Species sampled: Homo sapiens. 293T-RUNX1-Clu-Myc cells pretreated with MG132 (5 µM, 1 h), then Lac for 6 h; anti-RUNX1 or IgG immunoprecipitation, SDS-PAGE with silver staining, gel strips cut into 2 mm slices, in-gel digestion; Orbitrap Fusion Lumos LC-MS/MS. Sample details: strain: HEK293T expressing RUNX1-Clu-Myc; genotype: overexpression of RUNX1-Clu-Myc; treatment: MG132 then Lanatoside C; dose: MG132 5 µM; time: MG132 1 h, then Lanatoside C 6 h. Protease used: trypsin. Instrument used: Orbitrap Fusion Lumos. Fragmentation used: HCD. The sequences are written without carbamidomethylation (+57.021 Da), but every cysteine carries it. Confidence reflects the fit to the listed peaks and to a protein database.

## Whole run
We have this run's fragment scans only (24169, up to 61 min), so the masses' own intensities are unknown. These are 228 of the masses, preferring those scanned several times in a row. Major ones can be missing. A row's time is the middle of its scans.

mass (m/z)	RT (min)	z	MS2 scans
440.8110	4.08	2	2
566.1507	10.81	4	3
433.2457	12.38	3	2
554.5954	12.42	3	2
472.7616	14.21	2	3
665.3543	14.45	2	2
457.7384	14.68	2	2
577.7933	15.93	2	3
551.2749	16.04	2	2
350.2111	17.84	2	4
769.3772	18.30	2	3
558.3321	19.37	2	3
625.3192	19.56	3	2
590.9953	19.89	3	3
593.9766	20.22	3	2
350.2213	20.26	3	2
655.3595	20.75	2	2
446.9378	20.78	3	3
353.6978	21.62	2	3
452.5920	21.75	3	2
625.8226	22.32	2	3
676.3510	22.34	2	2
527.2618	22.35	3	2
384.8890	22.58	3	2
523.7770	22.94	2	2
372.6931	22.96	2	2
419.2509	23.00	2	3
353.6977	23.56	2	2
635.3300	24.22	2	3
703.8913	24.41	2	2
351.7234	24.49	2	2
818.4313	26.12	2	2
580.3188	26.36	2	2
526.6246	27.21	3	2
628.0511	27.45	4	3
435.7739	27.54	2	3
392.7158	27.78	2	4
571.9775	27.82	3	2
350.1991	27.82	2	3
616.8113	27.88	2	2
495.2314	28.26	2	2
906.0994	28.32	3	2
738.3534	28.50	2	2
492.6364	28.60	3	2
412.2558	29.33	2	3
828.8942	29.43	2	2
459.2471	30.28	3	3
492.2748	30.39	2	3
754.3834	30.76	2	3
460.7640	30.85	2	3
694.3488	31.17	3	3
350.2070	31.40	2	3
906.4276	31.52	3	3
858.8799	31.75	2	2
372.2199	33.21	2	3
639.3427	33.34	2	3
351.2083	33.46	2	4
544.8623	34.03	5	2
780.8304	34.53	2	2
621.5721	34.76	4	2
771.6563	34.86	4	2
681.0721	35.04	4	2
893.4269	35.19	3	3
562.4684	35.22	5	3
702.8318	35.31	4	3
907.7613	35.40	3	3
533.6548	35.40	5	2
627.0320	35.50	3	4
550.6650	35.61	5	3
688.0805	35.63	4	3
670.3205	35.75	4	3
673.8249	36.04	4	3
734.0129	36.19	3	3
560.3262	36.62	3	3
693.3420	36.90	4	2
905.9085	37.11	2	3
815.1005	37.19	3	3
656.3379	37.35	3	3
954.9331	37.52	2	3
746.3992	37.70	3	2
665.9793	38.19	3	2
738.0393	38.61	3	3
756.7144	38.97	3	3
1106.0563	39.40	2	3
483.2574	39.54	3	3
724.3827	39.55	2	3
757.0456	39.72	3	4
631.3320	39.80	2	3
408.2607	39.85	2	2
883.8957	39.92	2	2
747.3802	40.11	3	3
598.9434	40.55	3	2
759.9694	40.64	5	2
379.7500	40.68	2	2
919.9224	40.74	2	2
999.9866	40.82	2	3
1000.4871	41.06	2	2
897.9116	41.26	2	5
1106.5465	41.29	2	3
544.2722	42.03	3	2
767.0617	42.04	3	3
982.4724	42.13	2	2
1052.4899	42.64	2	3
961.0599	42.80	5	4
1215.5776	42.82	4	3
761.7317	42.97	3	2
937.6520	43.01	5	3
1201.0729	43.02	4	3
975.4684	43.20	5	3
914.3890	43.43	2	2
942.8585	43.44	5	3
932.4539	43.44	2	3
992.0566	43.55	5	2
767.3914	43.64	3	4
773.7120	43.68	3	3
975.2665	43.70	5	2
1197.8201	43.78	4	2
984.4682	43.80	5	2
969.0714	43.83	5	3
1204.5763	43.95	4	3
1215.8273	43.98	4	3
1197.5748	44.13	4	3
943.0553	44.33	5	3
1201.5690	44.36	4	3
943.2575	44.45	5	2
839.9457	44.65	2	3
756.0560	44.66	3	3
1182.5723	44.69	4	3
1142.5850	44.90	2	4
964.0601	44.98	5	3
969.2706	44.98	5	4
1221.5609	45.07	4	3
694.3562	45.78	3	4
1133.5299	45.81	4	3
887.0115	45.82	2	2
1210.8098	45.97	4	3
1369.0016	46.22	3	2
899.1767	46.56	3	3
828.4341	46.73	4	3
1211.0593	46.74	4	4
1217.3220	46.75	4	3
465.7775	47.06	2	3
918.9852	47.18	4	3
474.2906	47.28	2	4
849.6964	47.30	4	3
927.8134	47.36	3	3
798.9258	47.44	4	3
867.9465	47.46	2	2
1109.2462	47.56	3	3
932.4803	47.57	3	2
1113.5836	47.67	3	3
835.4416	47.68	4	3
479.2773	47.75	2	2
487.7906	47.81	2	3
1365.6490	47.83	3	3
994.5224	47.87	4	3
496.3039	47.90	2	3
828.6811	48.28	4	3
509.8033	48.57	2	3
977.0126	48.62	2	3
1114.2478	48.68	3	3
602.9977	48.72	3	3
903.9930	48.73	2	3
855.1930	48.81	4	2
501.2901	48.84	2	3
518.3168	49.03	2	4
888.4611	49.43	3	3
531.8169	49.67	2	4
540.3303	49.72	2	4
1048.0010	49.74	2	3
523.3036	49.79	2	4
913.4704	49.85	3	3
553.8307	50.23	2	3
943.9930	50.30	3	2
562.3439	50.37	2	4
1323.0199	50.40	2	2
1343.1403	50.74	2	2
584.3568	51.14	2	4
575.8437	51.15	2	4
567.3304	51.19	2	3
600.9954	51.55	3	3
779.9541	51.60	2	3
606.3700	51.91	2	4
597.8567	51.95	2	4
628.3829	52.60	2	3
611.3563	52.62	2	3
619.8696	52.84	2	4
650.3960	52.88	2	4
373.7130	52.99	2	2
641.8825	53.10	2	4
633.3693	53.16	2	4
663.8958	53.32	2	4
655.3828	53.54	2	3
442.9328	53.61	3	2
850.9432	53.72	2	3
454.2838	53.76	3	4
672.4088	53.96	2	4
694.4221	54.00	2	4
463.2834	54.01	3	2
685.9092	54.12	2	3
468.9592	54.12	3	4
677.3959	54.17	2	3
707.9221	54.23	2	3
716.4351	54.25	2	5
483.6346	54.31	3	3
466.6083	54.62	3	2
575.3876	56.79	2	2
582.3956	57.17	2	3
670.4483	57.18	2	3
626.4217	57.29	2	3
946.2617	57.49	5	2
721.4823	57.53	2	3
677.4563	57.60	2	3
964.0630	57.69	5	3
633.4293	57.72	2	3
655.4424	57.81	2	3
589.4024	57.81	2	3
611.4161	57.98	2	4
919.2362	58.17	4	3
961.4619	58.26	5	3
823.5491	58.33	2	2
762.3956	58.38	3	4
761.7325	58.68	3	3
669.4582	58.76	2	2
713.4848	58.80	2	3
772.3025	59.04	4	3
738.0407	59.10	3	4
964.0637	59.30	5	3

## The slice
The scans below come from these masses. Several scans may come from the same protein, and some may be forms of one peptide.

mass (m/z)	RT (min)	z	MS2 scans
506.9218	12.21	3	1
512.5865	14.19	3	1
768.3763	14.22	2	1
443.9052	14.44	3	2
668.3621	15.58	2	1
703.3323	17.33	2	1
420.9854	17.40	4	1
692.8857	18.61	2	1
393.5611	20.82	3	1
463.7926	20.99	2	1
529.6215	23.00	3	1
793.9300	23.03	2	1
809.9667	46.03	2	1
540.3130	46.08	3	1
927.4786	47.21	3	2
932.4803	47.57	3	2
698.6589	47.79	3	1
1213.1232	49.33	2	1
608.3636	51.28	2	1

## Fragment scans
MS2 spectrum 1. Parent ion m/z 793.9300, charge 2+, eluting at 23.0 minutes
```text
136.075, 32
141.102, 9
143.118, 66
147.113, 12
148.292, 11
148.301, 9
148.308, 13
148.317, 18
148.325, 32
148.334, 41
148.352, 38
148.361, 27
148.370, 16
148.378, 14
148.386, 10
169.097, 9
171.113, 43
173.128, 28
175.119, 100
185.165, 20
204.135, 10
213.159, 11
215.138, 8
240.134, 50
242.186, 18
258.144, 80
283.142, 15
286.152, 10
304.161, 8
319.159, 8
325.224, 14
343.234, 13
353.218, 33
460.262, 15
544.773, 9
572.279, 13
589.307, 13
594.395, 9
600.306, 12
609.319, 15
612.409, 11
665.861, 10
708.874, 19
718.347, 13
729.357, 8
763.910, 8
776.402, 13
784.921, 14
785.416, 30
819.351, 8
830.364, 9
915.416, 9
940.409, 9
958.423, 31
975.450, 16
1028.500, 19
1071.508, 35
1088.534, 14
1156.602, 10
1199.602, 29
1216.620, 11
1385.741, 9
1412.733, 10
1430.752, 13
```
Possible peptides: {"GISIKLQEEERER": 0.99}
Source protein: Small ribosomal subunit protein eS17 (RPS17, P08708)
Peak labels:
175.119	y1+
258.144	b3+
143.118	a2+
240.134	b3-H2O+
171.113	b2+
1071.508	y8-NH3+
353.218	b4-H2O+
958.423	y7-NH3+
785.416	parent-NH3++
1199.602	y9-NH3+
708.874	y11++
242.186	internal IK
975.450	y7+
460.262	y3+
1088.534	y8+
784.921	parent-H2O++
589.307	y4+
718.347	y5+
572.279	y4-NH3+
600.306	y9-NH3++
1216.620	y9+
612.409	b6+
1412.733	b12+
286.152	y2-H2O+
544.773	y8++
594.395	b6-H2O+
830.364	y6-NH3+
304.161	y2+

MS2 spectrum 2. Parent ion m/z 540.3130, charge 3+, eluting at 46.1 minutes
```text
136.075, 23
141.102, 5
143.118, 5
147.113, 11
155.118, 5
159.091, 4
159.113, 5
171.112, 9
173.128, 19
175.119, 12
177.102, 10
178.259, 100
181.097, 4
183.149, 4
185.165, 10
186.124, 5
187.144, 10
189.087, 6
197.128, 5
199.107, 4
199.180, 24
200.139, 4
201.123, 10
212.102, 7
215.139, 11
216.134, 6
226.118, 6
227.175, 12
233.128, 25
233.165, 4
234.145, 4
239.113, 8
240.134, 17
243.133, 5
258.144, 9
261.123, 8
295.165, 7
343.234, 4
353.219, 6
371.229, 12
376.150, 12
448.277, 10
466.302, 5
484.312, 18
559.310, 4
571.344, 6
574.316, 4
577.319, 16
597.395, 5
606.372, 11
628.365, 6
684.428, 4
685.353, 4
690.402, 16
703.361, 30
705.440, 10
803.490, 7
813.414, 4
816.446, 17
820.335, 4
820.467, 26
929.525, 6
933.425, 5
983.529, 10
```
Possible peptides: {"STSKGIEILLEKLST": 0.99}
Source protein: Pumilio homolog 3 (PUM3, Q15397)
Peak labels:
703.361	b7+
816.446	b8+
690.402	y6+
577.319	y5+
448.277	y4+
803.490	y7+
189.087	b2+
571.344	y10-NH3++
929.525	b9+
574.316	b6+
559.310	y5-H2O+
685.353	b7-H2O+

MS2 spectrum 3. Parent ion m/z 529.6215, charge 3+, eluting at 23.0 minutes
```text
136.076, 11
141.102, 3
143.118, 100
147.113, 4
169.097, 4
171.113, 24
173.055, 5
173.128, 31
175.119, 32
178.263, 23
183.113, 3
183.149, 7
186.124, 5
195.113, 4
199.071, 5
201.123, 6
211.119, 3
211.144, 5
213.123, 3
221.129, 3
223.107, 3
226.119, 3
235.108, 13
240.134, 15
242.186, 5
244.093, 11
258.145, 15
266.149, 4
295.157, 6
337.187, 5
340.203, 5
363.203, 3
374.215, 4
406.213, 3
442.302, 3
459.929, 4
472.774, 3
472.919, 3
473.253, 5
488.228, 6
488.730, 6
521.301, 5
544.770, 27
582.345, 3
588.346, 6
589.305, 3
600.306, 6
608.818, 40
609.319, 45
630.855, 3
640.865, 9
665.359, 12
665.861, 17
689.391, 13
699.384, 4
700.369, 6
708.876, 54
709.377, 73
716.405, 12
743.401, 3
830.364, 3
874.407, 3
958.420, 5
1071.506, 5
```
Same neutral mass as scan 1, in a different charge state and at about the same time. Shared peaks include that scan's b2+, b3+, y1+, y4+, y8++ and y11++.
Possible peptides: {"GISIKLQEEERER": 0.99}
Source protein: Small ribosomal subunit protein eS17 (RPS17, P08708)
Peak labels:
143.118	a2+
709.377	y11++ isotope
708.876	y11++
609.319	y9++ isotope
608.818	y9++
175.119	y1+
173.128	internal IS-CO
544.770	y8++
171.113	b2+
665.861	y10++ isotope
258.145	b3+
240.134	b3-H2O+
665.359	y10++
295.157	y4++
600.306	y9-NH3++
201.123	internal IS
488.730	y7++ isotope
488.228	y7++
473.253	y11+++ isotope
1071.506	y8-NH3+
958.420	y7-NH3+
242.186	internal IK
589.305	y4+
472.919	y11+++
442.302	internal ISIK
830.364	y6-NH3+
183.113	internal IS-H2O

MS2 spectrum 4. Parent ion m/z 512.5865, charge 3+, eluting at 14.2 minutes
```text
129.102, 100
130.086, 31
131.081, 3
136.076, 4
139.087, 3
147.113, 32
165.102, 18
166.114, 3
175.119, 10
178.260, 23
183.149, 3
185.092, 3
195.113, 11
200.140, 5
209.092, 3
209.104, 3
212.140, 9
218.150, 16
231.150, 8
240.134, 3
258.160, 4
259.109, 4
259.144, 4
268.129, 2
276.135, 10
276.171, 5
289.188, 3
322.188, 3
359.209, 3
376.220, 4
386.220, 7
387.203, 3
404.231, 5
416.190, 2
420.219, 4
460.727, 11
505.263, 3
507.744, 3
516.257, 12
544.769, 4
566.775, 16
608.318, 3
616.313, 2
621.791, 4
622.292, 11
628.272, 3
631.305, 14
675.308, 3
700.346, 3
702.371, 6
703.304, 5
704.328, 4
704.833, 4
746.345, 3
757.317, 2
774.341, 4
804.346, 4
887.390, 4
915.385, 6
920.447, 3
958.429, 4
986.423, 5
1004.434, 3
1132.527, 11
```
Possible peptides: {"KFQPDGRSDESAAK": 0.99}
Source protein: Pumilio homolog 3 (PUM3, Q15397)
Peak labels:
129.102	y1-H2O+
147.113	y1+
130.086	y1-NH3+
218.150	y2+
460.727	y9++
1132.527	y11+
386.220	b3-H2O+
200.140	y2-H2O+
276.171	b2+
404.231	b3+
376.220	y4+
704.833	y13++ isotope
621.791	y12-H2O++
704.328	y13++
258.160	b2-H2O+
259.144	b2-NH3+
628.272	internal PDGRSD
920.447	y9+
387.203	b3-NH3+
289.188	y3+
505.263	y5+
616.313	b5+
416.190	internal DGRS

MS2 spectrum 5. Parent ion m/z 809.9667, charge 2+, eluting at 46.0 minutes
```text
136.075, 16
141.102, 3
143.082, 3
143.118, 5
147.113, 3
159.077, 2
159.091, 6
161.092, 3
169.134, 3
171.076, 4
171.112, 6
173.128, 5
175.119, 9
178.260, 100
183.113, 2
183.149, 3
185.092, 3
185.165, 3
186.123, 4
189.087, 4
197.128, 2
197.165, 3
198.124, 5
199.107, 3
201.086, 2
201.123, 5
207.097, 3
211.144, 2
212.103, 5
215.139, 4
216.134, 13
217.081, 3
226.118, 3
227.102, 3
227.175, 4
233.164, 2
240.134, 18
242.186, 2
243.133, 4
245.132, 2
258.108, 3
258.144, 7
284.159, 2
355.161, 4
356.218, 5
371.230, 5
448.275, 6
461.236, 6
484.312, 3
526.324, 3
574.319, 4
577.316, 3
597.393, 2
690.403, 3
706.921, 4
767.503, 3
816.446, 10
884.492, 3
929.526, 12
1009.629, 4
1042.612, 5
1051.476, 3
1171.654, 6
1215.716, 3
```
Same neutral mass as scan 2, in a different charge state and at about the same time. Recurring here: scan 2's b2+, b6+, b8+, b9+, y4+, y5+ and y6+.
Possible peptides: {"STSKGIEILLEKLST": 0.99}
Source protein: Pumilio homolog 3 (PUM3, Q15397)
Peak labels:
929.526	b9+
816.446	b8+
1171.654	b11+
448.275	y4+
461.236	b5+
1042.612	b10+
371.230	internal LEK
356.218	internal IEI
189.087	b2+
574.319	b6+
171.076	b2-H2O+
706.921	b13++
577.316	y5+
207.097	y2+
258.108	b3-H2O+
161.092	a2+
484.312	internal LLEK
690.403	y6+
1215.716	y11+

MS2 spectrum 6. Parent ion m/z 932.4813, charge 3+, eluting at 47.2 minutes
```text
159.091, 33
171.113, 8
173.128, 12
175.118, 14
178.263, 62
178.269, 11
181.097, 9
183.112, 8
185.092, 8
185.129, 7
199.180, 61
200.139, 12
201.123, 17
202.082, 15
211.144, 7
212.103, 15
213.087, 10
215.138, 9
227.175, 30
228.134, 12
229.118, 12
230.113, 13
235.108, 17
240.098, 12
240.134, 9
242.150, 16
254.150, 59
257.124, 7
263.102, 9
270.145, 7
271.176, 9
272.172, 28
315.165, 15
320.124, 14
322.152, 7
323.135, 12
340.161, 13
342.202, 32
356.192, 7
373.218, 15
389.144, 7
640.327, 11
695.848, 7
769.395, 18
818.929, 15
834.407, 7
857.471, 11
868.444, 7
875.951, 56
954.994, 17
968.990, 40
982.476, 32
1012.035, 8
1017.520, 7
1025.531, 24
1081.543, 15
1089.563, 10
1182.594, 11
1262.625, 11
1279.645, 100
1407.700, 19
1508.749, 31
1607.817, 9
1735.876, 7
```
Possible peptides: {"LLDFGSLSNLQVTQPTVGM[Dioxidation]NFKTPR": 0.90}
Source protein: Small ribosomal subunit protein eS17 (RPS17, P08708)
Peak labels:
1279.645	y11+
199.180	a2+
342.202	b3+
982.476	y8+
1508.749	y13+
227.175	b2+
272.172	y2+
1025.531	y18++
1407.700	y12+
235.108	internal DF-CO
201.123	internal SL
242.150	internal LQ
212.103	internal TQ-H2O
373.218	y3+
202.082	internal SN
315.165	internal LSN
1081.543	y9+
175.118	y1+
320.124	internal DFG
230.113	internal TQ
229.118	internal LD
173.128	internal SL-CO
228.134	internal NL
200.139	internal NL-CO
640.327	y11++
1182.594	y10+
263.102	internal DF
1607.817	y14+
183.112	internal SL-H2O
1735.876	y15+
356.192	y3-NH3+
695.848	y12-NH3++
868.444	y15++

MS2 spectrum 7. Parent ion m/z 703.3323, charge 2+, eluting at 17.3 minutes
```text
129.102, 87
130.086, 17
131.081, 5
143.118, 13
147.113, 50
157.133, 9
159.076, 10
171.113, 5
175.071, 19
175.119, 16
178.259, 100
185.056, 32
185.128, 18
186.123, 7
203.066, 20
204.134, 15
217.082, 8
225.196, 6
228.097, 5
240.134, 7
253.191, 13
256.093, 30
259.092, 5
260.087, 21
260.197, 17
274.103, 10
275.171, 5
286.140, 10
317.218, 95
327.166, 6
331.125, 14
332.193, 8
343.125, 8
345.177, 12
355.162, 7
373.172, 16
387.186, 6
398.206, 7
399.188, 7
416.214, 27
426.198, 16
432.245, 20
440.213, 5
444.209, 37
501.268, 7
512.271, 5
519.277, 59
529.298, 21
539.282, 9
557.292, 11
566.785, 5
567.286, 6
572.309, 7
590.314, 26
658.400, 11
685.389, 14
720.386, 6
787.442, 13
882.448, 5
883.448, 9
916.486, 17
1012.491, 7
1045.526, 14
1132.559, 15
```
Possible peptides: {"DSASEEEARVGAGK": 0.99}
Source protein: Cell growth-regulating nucleolar protein (LYAR, Q9NX58)
Peak labels:
129.102	y1-H2O+
147.113	y1+
185.056	b2-H2O+
256.093	b3-H2O+
203.066	b2+
175.071	a2+
130.086	y1-NH3+
916.486	y9+
204.134	y2+
1132.559	y11+
1045.526	y10+
787.442	y8+
658.400	y7+
274.103	b3+
332.193	y4+
343.125	b4-H2O+
186.123	y2-H2O+
567.286	y11++ isotope
275.171	y3+
566.785	y11++

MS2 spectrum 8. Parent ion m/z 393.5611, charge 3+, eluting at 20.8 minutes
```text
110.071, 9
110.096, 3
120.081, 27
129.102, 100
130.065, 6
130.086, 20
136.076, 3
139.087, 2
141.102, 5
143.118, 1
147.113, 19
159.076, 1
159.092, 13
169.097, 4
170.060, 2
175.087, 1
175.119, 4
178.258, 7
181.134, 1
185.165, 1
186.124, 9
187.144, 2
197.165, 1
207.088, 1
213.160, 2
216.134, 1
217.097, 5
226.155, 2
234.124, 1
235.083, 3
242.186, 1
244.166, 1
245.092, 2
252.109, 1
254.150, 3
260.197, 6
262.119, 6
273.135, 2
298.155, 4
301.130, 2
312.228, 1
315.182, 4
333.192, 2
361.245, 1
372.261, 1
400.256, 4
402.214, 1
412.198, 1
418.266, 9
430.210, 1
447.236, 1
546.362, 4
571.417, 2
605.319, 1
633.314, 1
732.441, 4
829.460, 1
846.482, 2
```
Possible peptides: {"GKFNWKGTIK": 0.99}
Source protein: Cell growth-regulating nucleolar protein (LYAR, Q9NX58)
Peak labels:
129.102	y1-H2O+
120.081	imm. F
130.086	y1-NH3+
147.113	y1+
159.092	imm. W
186.124	b2+
418.266	y4+
260.197	y2+
262.119	internal FN
546.362	y5+
169.097	b2-NH3+
315.182	b3-H2O+
400.256	y4-H2O+
732.441	y6+
273.135	internal NW-CO
301.130	internal NW
846.482	y7+
333.192	b3+
242.186	y2-H2O+
234.124	internal FN-CO
633.314	b5+
159.076	internal GT
447.236	b4+
361.245	y3+
605.319	a5+
430.210	b4-NH3+
829.460	y7-NH3+

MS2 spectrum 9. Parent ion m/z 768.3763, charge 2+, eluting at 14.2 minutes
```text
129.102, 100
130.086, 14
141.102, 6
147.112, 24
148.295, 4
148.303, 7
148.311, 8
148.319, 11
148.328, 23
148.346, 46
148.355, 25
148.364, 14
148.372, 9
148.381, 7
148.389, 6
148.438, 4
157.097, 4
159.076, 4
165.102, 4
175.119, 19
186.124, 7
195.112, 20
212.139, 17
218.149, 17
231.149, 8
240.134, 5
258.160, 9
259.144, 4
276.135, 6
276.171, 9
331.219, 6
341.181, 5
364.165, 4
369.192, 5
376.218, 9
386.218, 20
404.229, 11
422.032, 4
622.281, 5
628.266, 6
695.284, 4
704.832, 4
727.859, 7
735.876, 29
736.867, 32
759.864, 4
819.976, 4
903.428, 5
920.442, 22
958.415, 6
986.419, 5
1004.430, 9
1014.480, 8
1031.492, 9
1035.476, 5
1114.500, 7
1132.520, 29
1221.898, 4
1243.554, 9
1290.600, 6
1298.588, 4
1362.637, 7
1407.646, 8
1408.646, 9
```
The same neutral mass as scan 4, at another charge and at about the same time. Shared peaks include scan 4's b2+, b3+, y1+, y2+, y4+, y9+ and y11+.
Possible peptides: {"KFQPDGRSDESAAK": 0.99}
Source protein: Pumilio homolog 3 (PUM3, Q15397)
Peak labels:
129.102	y1-H2O+
1132.520	y11+
147.112	y1+
920.442	y9+
386.218	b3-H2O+
218.149	y2+
130.086	y1-NH3+
404.229	b3+
376.218	y4+
1031.492	b9+
276.171	b2+
1408.646	y13+ isotope
258.160	b2-H2O+
1243.554	y12-NH3+
1407.646	y13+
628.266	internal PDGRSD
1035.476	y10+
622.281	y12-NH3++
259.144	b2-NH3+
759.864	parent-NH3++

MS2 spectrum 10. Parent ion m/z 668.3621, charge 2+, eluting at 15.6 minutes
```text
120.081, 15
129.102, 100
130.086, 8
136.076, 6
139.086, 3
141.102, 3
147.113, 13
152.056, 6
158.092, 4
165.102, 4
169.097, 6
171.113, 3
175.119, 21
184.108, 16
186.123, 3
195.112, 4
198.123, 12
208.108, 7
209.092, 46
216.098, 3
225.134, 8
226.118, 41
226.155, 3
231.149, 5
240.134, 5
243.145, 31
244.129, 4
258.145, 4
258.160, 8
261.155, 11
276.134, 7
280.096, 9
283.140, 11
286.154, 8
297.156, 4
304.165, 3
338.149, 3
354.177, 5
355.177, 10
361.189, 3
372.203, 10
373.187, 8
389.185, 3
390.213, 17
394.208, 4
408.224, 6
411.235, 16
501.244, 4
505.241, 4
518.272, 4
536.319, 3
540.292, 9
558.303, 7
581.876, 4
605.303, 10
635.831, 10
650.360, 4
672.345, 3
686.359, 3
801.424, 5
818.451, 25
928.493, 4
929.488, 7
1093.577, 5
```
Possible peptides: {"NKFQPANKFNK": 0.99}
Source protein: Pumilio homolog 3 (PUM3, Q15397)
Peak labels:
129.102	y1-H2O+
226.118	b2-NH3+
243.145	b2+
818.451	y7+
390.213	b3+
411.235	internal PANK
120.081	imm. F
147.113	y1+
283.140	internal PAN
261.155	y2+
372.203	b3-H2O+
373.187	b3-NH3+
130.086	y1-NH3+
225.134	b2-H2O+
558.303	internal PANKF
929.488	y8-NH3+
408.224	y3+
801.424	y7-NH3+
1093.577	y9+
928.493	b8+
501.244	b4-NH3+
518.272	b4+
244.129	y2-NH3+
650.360	y5+
297.156	internal QPA
686.359	b6+
672.345	internal PANKFN
536.319	y4+

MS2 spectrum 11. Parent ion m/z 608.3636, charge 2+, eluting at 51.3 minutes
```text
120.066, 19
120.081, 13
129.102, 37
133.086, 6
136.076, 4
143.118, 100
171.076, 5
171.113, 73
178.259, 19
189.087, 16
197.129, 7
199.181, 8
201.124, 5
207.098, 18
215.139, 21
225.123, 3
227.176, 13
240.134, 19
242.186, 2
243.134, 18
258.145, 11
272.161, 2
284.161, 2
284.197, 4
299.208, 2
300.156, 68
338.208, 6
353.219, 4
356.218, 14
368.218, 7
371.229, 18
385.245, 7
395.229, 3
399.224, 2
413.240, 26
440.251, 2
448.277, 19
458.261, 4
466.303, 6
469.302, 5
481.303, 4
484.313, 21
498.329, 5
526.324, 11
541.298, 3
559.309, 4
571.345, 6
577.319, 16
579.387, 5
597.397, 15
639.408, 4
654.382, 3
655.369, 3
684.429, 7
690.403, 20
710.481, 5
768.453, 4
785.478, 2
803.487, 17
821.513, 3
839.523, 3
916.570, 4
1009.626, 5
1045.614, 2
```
Compared with scan 2, the neutral mass is about 403.20 Da lighter. Shared peaks include scan 2's y4+, y5+, y6+ and y7+. Shifted by that mass: scan 2's b6+ to 171.113 (b2+ here), b7+ to 300.156 (b3+ here), b8+ to 413.240 (b4+ here), b9+ to 526.324 (b5+ here).
Possible peptides: {"GIEILLEKLST": 0.99}
Source protein: Pumilio homolog 3 (PUM3, Q15397)
Peak labels:
143.118	a2+
171.113	b2+
300.156	b3+
413.240	b4+
484.313	internal LLEK
215.139	internal IE-CO
690.403	y6+
120.066	y1+
240.134	internal EK-H2O
448.277	y4+
243.134	internal IE
207.098	y2+
371.229	internal LEK
803.487	y7+
577.319	y5+
189.087	y2-H2O+
356.218	internal IEI
227.176	internal IL
526.324	b5+
258.145	internal EK
199.181	internal IL-CO
385.245	a4+
571.345	y10-NH3++
338.208	internal IEI-H2O
498.329	a5+
469.302	internal IEIL
1009.626	b9+
201.124	internal LS
353.219	internal LEK-H2O
768.453	b7+
916.570	y8+
458.261	internal EKLS
559.309	y5-H2O+
639.408	b6+
395.229	b4-H2O+
225.123	internal IE-H2O
1045.614	y9+
272.161	a3+
242.186	internal KL
785.478	y7-H2O+

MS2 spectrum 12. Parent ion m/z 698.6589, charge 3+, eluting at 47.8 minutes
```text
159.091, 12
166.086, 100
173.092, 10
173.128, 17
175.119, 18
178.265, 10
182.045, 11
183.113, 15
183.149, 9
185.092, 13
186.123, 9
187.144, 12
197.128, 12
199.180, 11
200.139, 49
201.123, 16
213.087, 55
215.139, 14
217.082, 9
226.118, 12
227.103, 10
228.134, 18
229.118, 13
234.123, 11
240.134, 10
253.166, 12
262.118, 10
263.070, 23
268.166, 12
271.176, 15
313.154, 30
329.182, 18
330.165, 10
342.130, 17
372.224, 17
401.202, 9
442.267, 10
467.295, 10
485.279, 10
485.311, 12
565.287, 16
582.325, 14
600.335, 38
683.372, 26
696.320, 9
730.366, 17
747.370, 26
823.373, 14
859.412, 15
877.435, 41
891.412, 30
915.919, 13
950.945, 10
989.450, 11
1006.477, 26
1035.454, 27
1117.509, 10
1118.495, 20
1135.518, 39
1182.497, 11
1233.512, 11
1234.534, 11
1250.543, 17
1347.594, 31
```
Possible peptides: {"AKATLDM[Oxidation]PDEEFRFNFF": 0.99}
Source protein: UPF0488 protein C8orf33 (C8orf33, Q9H7E9)
Peak labels:
166.086	y1+
213.087	internal PD
200.139	b2+
877.435	y6+
1135.518	y8+
600.335	b6+
1347.594	y10+
891.412	b15++
313.154	y2+
1006.477	y7+
683.372	b7-CH4SO+
747.370	b7+
263.070	internal DM[Oxidation]
1118.495	y8-NH3+
1250.543	y9+
730.366	y5+
372.224	b4+
342.130	internal PDE
565.287	internal FRFN
201.123	internal LD-CO
271.176	b3+
183.113	b2-NH3+
215.139	internal TL
582.325	b6-H2O+
229.118	internal LD
185.092	internal PD-CO
197.128	internal TL-H2O
187.144	internal TL-CO
253.166	b3-H2O+
485.311	b5+
1233.512	y9-NH3+
989.450	y7-NH3+
234.123	internal FN-CO
1117.509	y8-H2O+
330.165	internal TLD
467.295	b5-H2O+
173.092	internal AT
262.118	internal FN
401.202	internal ATLD

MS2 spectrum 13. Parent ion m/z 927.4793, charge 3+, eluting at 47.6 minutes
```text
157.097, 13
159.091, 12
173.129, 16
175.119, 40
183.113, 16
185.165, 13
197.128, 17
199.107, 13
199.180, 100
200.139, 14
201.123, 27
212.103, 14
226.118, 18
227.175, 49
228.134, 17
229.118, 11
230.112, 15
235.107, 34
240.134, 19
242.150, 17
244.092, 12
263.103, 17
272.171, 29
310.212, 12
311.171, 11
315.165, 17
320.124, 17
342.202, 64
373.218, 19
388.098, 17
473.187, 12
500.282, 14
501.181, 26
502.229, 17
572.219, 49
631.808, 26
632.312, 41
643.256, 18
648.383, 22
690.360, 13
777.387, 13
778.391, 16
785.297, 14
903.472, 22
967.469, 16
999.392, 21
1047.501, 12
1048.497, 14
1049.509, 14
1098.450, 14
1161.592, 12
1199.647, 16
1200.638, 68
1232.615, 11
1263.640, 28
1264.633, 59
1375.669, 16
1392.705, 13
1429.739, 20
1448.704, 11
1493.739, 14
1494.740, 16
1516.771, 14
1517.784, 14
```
Compared with scan 6, this peptide measures about 15.01 Da lighter. The peaks in common include that scan's b2+, b3+, y1+, y2+ and y3+. Moved by the same mass: scan 6's y8+ to 967.469, y11+ to 1264.633, y13+ to 1493.739.
Possible peptides: {"LLDFGSLSNLQVTQPTVGM[Oxidation]N[Deamidated]FKTPR": 0.90}
Source protein: Small ribosomal subunit protein eS17 (RPS17, P08708)
Peak labels:
199.180	a2+
1200.638	y11-CH4SO+
342.202	b3+
1264.633	y11+
227.175	b2+
175.119	y1+
272.171	y2+
903.472	y8-CH4SO+
648.383	y5+
1429.739	y13-CH4SO+
373.218	y3+
320.124	internal DFG
502.229	internal PTVGM[Oxidation]
315.165	internal LSN
967.469	y8+
1375.669	y12-NH3+
1494.740	y13+ isotope
1493.739	y13+
1049.509	y9-NH3+

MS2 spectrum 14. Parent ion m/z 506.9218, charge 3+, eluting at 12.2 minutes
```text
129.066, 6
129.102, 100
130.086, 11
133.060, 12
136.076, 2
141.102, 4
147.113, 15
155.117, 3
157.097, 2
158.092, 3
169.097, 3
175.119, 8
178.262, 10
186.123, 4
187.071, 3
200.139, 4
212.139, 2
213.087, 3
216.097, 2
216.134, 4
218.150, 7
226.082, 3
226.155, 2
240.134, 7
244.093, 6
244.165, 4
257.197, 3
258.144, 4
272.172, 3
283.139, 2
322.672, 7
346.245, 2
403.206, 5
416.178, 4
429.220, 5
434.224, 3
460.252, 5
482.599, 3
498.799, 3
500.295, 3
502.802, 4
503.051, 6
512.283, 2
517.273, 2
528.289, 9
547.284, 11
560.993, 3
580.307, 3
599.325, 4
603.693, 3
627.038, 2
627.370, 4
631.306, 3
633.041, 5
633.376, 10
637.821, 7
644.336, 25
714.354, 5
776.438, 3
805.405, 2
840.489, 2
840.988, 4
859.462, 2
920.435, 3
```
Possible peptides: {"NRASVAN[Deamidated]GGEKASEK": 0.90}
Source protein: UPF0488 protein C8orf33 (C8orf33, Q9H7E9)
Peak labels:
129.102	y1-H2O+
147.113	y1+
130.086	y1-NH3+
528.289	b5+
403.206	y8++
429.220	b4+
714.354	b7+
258.144	y2-H2O+
599.325	b6+
920.435	y9+
434.224	y4+
500.295	a5+
805.405	y8+

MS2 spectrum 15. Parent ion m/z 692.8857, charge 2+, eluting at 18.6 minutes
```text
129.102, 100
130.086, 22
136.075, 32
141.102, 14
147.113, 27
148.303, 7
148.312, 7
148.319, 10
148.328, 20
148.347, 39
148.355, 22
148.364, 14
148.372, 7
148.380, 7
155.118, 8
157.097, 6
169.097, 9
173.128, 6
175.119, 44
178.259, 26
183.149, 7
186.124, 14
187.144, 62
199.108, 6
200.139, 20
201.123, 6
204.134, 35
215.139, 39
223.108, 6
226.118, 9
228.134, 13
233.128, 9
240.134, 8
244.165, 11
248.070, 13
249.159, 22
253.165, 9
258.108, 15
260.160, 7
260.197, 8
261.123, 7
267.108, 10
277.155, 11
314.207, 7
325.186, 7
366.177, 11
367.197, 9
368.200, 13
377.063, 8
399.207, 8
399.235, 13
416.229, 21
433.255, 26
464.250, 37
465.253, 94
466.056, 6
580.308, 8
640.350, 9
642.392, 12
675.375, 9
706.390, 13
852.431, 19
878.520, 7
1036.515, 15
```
Possible peptides: {"TLVEHVGM[Oxidation]KNLK": 0.99}
Source protein: Pumilio homolog 3 (PUM3, Q15397)
Peak labels:
129.102	y1-H2O+
187.144	a2+
215.139	b2+
147.113	y1+
130.086	y1-NH3+
706.390	y6+
642.392	y6-CH4SO+
260.197	y2+
580.308	b5+
314.207	b3+
878.520	y8-CH4SO+

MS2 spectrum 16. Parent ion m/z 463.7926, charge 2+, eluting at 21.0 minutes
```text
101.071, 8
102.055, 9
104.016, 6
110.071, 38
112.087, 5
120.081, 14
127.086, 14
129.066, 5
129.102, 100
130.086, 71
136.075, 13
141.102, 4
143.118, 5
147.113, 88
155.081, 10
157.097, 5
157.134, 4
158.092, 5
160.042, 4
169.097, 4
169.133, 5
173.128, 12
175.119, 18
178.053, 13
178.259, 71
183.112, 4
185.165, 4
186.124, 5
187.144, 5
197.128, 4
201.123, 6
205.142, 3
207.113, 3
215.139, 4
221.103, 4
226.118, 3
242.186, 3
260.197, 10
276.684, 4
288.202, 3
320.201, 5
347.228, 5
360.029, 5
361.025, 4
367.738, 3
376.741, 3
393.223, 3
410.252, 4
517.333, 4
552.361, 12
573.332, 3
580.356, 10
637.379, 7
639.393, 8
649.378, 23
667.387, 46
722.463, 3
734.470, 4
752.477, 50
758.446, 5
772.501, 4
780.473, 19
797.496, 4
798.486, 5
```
Possible peptides: {"GPVRGISIK": 0.99}
Source protein: Small ribosomal subunit protein eS17 (RPS17, P08708)
Peak labels:
129.102	y1-H2O+
147.113	y1+
130.086	y1-NH3+
752.477	a8+
667.387	b7+
649.378	b7-H2O+
780.473	b8+
127.086	a2+
552.361	a6+
260.197	y2+
155.081	b2+
580.356	b6+
639.393	a7+
112.087	imm. R-NH3
347.228	y3+
410.252	b4+
772.501	y7+
517.333	y5+
393.223	b4-NH3+
242.186	y2-H2O+

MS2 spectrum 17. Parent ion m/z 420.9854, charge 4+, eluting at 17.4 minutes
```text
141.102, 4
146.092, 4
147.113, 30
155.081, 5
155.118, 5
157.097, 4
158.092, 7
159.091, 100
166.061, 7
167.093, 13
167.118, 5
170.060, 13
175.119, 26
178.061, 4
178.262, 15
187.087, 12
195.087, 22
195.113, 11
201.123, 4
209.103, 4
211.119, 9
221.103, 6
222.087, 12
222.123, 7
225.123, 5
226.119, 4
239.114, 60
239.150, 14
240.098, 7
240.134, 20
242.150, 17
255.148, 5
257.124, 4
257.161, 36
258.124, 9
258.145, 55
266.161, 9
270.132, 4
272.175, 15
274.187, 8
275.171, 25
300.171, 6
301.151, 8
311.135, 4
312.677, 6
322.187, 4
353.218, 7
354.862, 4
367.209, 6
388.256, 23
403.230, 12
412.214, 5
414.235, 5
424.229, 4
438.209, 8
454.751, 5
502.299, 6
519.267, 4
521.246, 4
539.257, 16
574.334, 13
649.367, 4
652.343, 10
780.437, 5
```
Possible peptides: {"THKGDIKQQAWIQK": 0.99}
Source protein: Cell growth-regulating nucleolar protein (LYAR, Q9NX58)
Peak labels:
159.091	imm. W
239.114	b2+
258.145	y2-NH3+
257.161	y2-H2O+
147.113	y1+
275.171	y2+
388.256	y3+
242.150	internal IQ
539.257	b5+
272.175	internal WI-CO
574.334	y4+
652.343	b6+
258.124	internal AW
211.119	a2+
266.161	internal HK
301.151	internal KGD
438.209	internal HKGD
300.171	internal WI
221.103	b2-H2O+
367.209	b3+
454.751	b8++
414.235	internal KGDI
780.437	b7+
521.246	b5-H2O+
257.124	internal QQ
424.229	b4+
270.132	b5++

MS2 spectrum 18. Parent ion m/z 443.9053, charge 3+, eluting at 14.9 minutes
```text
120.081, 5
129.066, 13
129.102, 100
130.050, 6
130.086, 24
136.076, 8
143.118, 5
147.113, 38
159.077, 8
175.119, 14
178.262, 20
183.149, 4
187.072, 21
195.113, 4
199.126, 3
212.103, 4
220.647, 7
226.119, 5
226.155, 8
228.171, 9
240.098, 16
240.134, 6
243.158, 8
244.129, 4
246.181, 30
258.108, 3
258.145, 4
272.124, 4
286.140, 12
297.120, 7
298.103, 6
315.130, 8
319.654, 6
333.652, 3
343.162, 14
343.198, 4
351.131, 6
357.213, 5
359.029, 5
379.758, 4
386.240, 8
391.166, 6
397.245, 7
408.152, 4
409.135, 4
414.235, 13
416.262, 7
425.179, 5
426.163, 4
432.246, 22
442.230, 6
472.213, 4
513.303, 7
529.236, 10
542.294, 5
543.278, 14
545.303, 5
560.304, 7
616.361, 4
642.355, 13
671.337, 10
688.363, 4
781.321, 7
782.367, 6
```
Possible peptides: {"VKDAVEQQGEVK": 0.99}
Source protein: Cell growth-regulating nucleolar protein (LYAR, Q9NX58)
Peak labels:
129.102	y1-H2O+
147.113	y1+
246.181	y2+
130.086	y1-NH3+
432.246	y4+
543.278	y5-NH3+
414.235	b4+
286.140	internal DAV
671.337	y6-NH3+
228.171	b2+
386.240	a4+
315.130	internal QGE
560.304	y5+
297.120	internal QGE-H2O
513.303	b5+
542.294	y5-H2O+
357.213	y3-H2O+
343.198	b3+
688.363	y6+

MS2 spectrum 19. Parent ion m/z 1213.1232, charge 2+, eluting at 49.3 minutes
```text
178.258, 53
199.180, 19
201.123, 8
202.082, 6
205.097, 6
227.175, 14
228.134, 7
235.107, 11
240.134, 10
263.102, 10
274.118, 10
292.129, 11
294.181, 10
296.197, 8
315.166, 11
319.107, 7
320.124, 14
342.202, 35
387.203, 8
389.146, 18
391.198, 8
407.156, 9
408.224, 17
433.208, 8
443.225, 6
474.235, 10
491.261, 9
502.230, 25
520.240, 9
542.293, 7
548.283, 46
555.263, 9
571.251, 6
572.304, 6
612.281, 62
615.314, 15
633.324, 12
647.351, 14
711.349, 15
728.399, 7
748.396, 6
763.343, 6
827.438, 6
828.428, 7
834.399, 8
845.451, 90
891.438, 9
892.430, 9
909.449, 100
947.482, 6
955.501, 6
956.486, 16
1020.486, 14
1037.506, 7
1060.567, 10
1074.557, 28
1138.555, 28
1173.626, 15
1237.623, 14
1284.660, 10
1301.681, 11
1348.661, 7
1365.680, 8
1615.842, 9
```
Compared with scan 13, the neutral mass is about 355.18 Da lighter. The peaks in common include scan 13's b2+ and b3+. Moved by the same mass: that scan's y8+ to 612.281 (y5+ here), y11+ to 909.449 (y8+ here), y13+ to 1138.555 (y10+ here).
Possible peptides: {"LLDFGSLSNLQVTQPTVGM[Oxidation]NFK": 0.99}
Source protein: Small ribosomal subunit protein eS17 (RPS17, P08708)
Peak labels:
909.449	y8+
845.451	y8-CH4SO+
612.281	y5+
548.283	y5-CH4SO+
342.202	b3+
1138.555	y10+
1074.557	y10-CH4SO+
502.230	internal PTVGM[Oxidation]
199.180	a2+
408.224	y3+
1173.626	y11-CH4SO+
615.314	b6-H2O+
711.349	y6+
647.351	y6-CH4SO+
1237.623	y11+
227.175	b2+
1020.486	y9-NH3+
320.124	internal DFG
633.324	b6+
1301.681	y12-CH4SO+
292.129	internal FGS
315.166	internal LSN
235.107	internal DF-CO
294.181	y2+
274.118	internal FGS-H2O
263.102	internal DF
1060.567	b10+
491.261	y4-CH4SO+
891.438	y8-H2O+
1615.842	y15-CH4SO+
892.430	y8-NH3+
555.263	y4+
407.156	internal DFGS
1365.680	y12+
433.208	internal LDFG
391.198	y3-NH3+
201.123	internal SL
728.399	b7-H2O+
1037.506	y9+
228.134	internal NL
1348.661	y12-NH3+
319.107	internal GM[Oxidation]N
947.482	b9+
443.225	internal SNLQ
202.082	internal SN
205.097	internal FG
748.396	y7-CH4SO+

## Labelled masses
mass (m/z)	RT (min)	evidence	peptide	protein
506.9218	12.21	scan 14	NRASVAN[Deamidated]GGEKASEK	C8orf33
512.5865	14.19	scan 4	KFQPDGRSDESAAK	PUM3
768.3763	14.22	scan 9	KFQPDGRSDESAAK	PUM3
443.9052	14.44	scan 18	VKDAVEQQGEVK	LYAR
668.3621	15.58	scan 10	NKFQPANKFNK	PUM3
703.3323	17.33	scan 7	DSASEEEARVGAGK	LYAR
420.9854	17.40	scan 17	THKGDIKQQAWIQK	LYAR
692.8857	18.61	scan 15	TLVEHVGM[Oxidation]KNLK	PUM3
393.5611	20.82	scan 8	GKFNWKGTIK	LYAR
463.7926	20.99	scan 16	GPVRGISIK	RPS17
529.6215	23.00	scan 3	GISIKLQEEERER	RPS17
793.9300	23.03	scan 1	GISIKLQEEERER	RPS17
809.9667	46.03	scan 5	STSKGIEILLEKLST	PUM3
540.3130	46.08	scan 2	STSKGIEILLEKLST	PUM3
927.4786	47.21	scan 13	LLDFGSLSNLQVTQPTVGM[Oxidation]N[Deamidated]FKTPR	RPS17
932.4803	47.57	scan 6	LLDFGSLSNLQVTQPTVGM[Dioxidation]NFKTPR	RPS17
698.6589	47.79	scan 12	AKATLDM[Oxidation]PDEEFRFNFF	C8orf33
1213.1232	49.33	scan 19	LLDFGSLSNLQVTQPTVGM[Oxidation]NFK	RPS17
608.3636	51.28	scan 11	GIEILLEKLST	PUM3

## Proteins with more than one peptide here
- Scans 1, 3, 6, 13, 16 and 19: 4 peptides of Small ribosomal subunit protein eS17 (RPS17, P08708). These scans cover residues 64-80 and 108-132 of its 135 residues.
- Scans 2, 4, 5, 9, 10, 11 and 15: 5 peptides of Pumilio homolog 3 (PUM3, Q15397). These scans cover residues 80-90, 93-106, 580-591 and 634-648 of its 648 residues.
- Scans 7, 8, 17 and 18: 4 peptides of Cell growth-regulating nucleolar protein (LYAR, Q9NX58). These scans cover residues 67-80, 174-185, 257-270 and 307-316 of its 379 residues.
- Scans 12 and 14: 2 peptides of UPF0488 protein C8orf33 (C8orf33, Q9H7E9). These scans cover residues 79-93 and 213-229 of its 229 residues.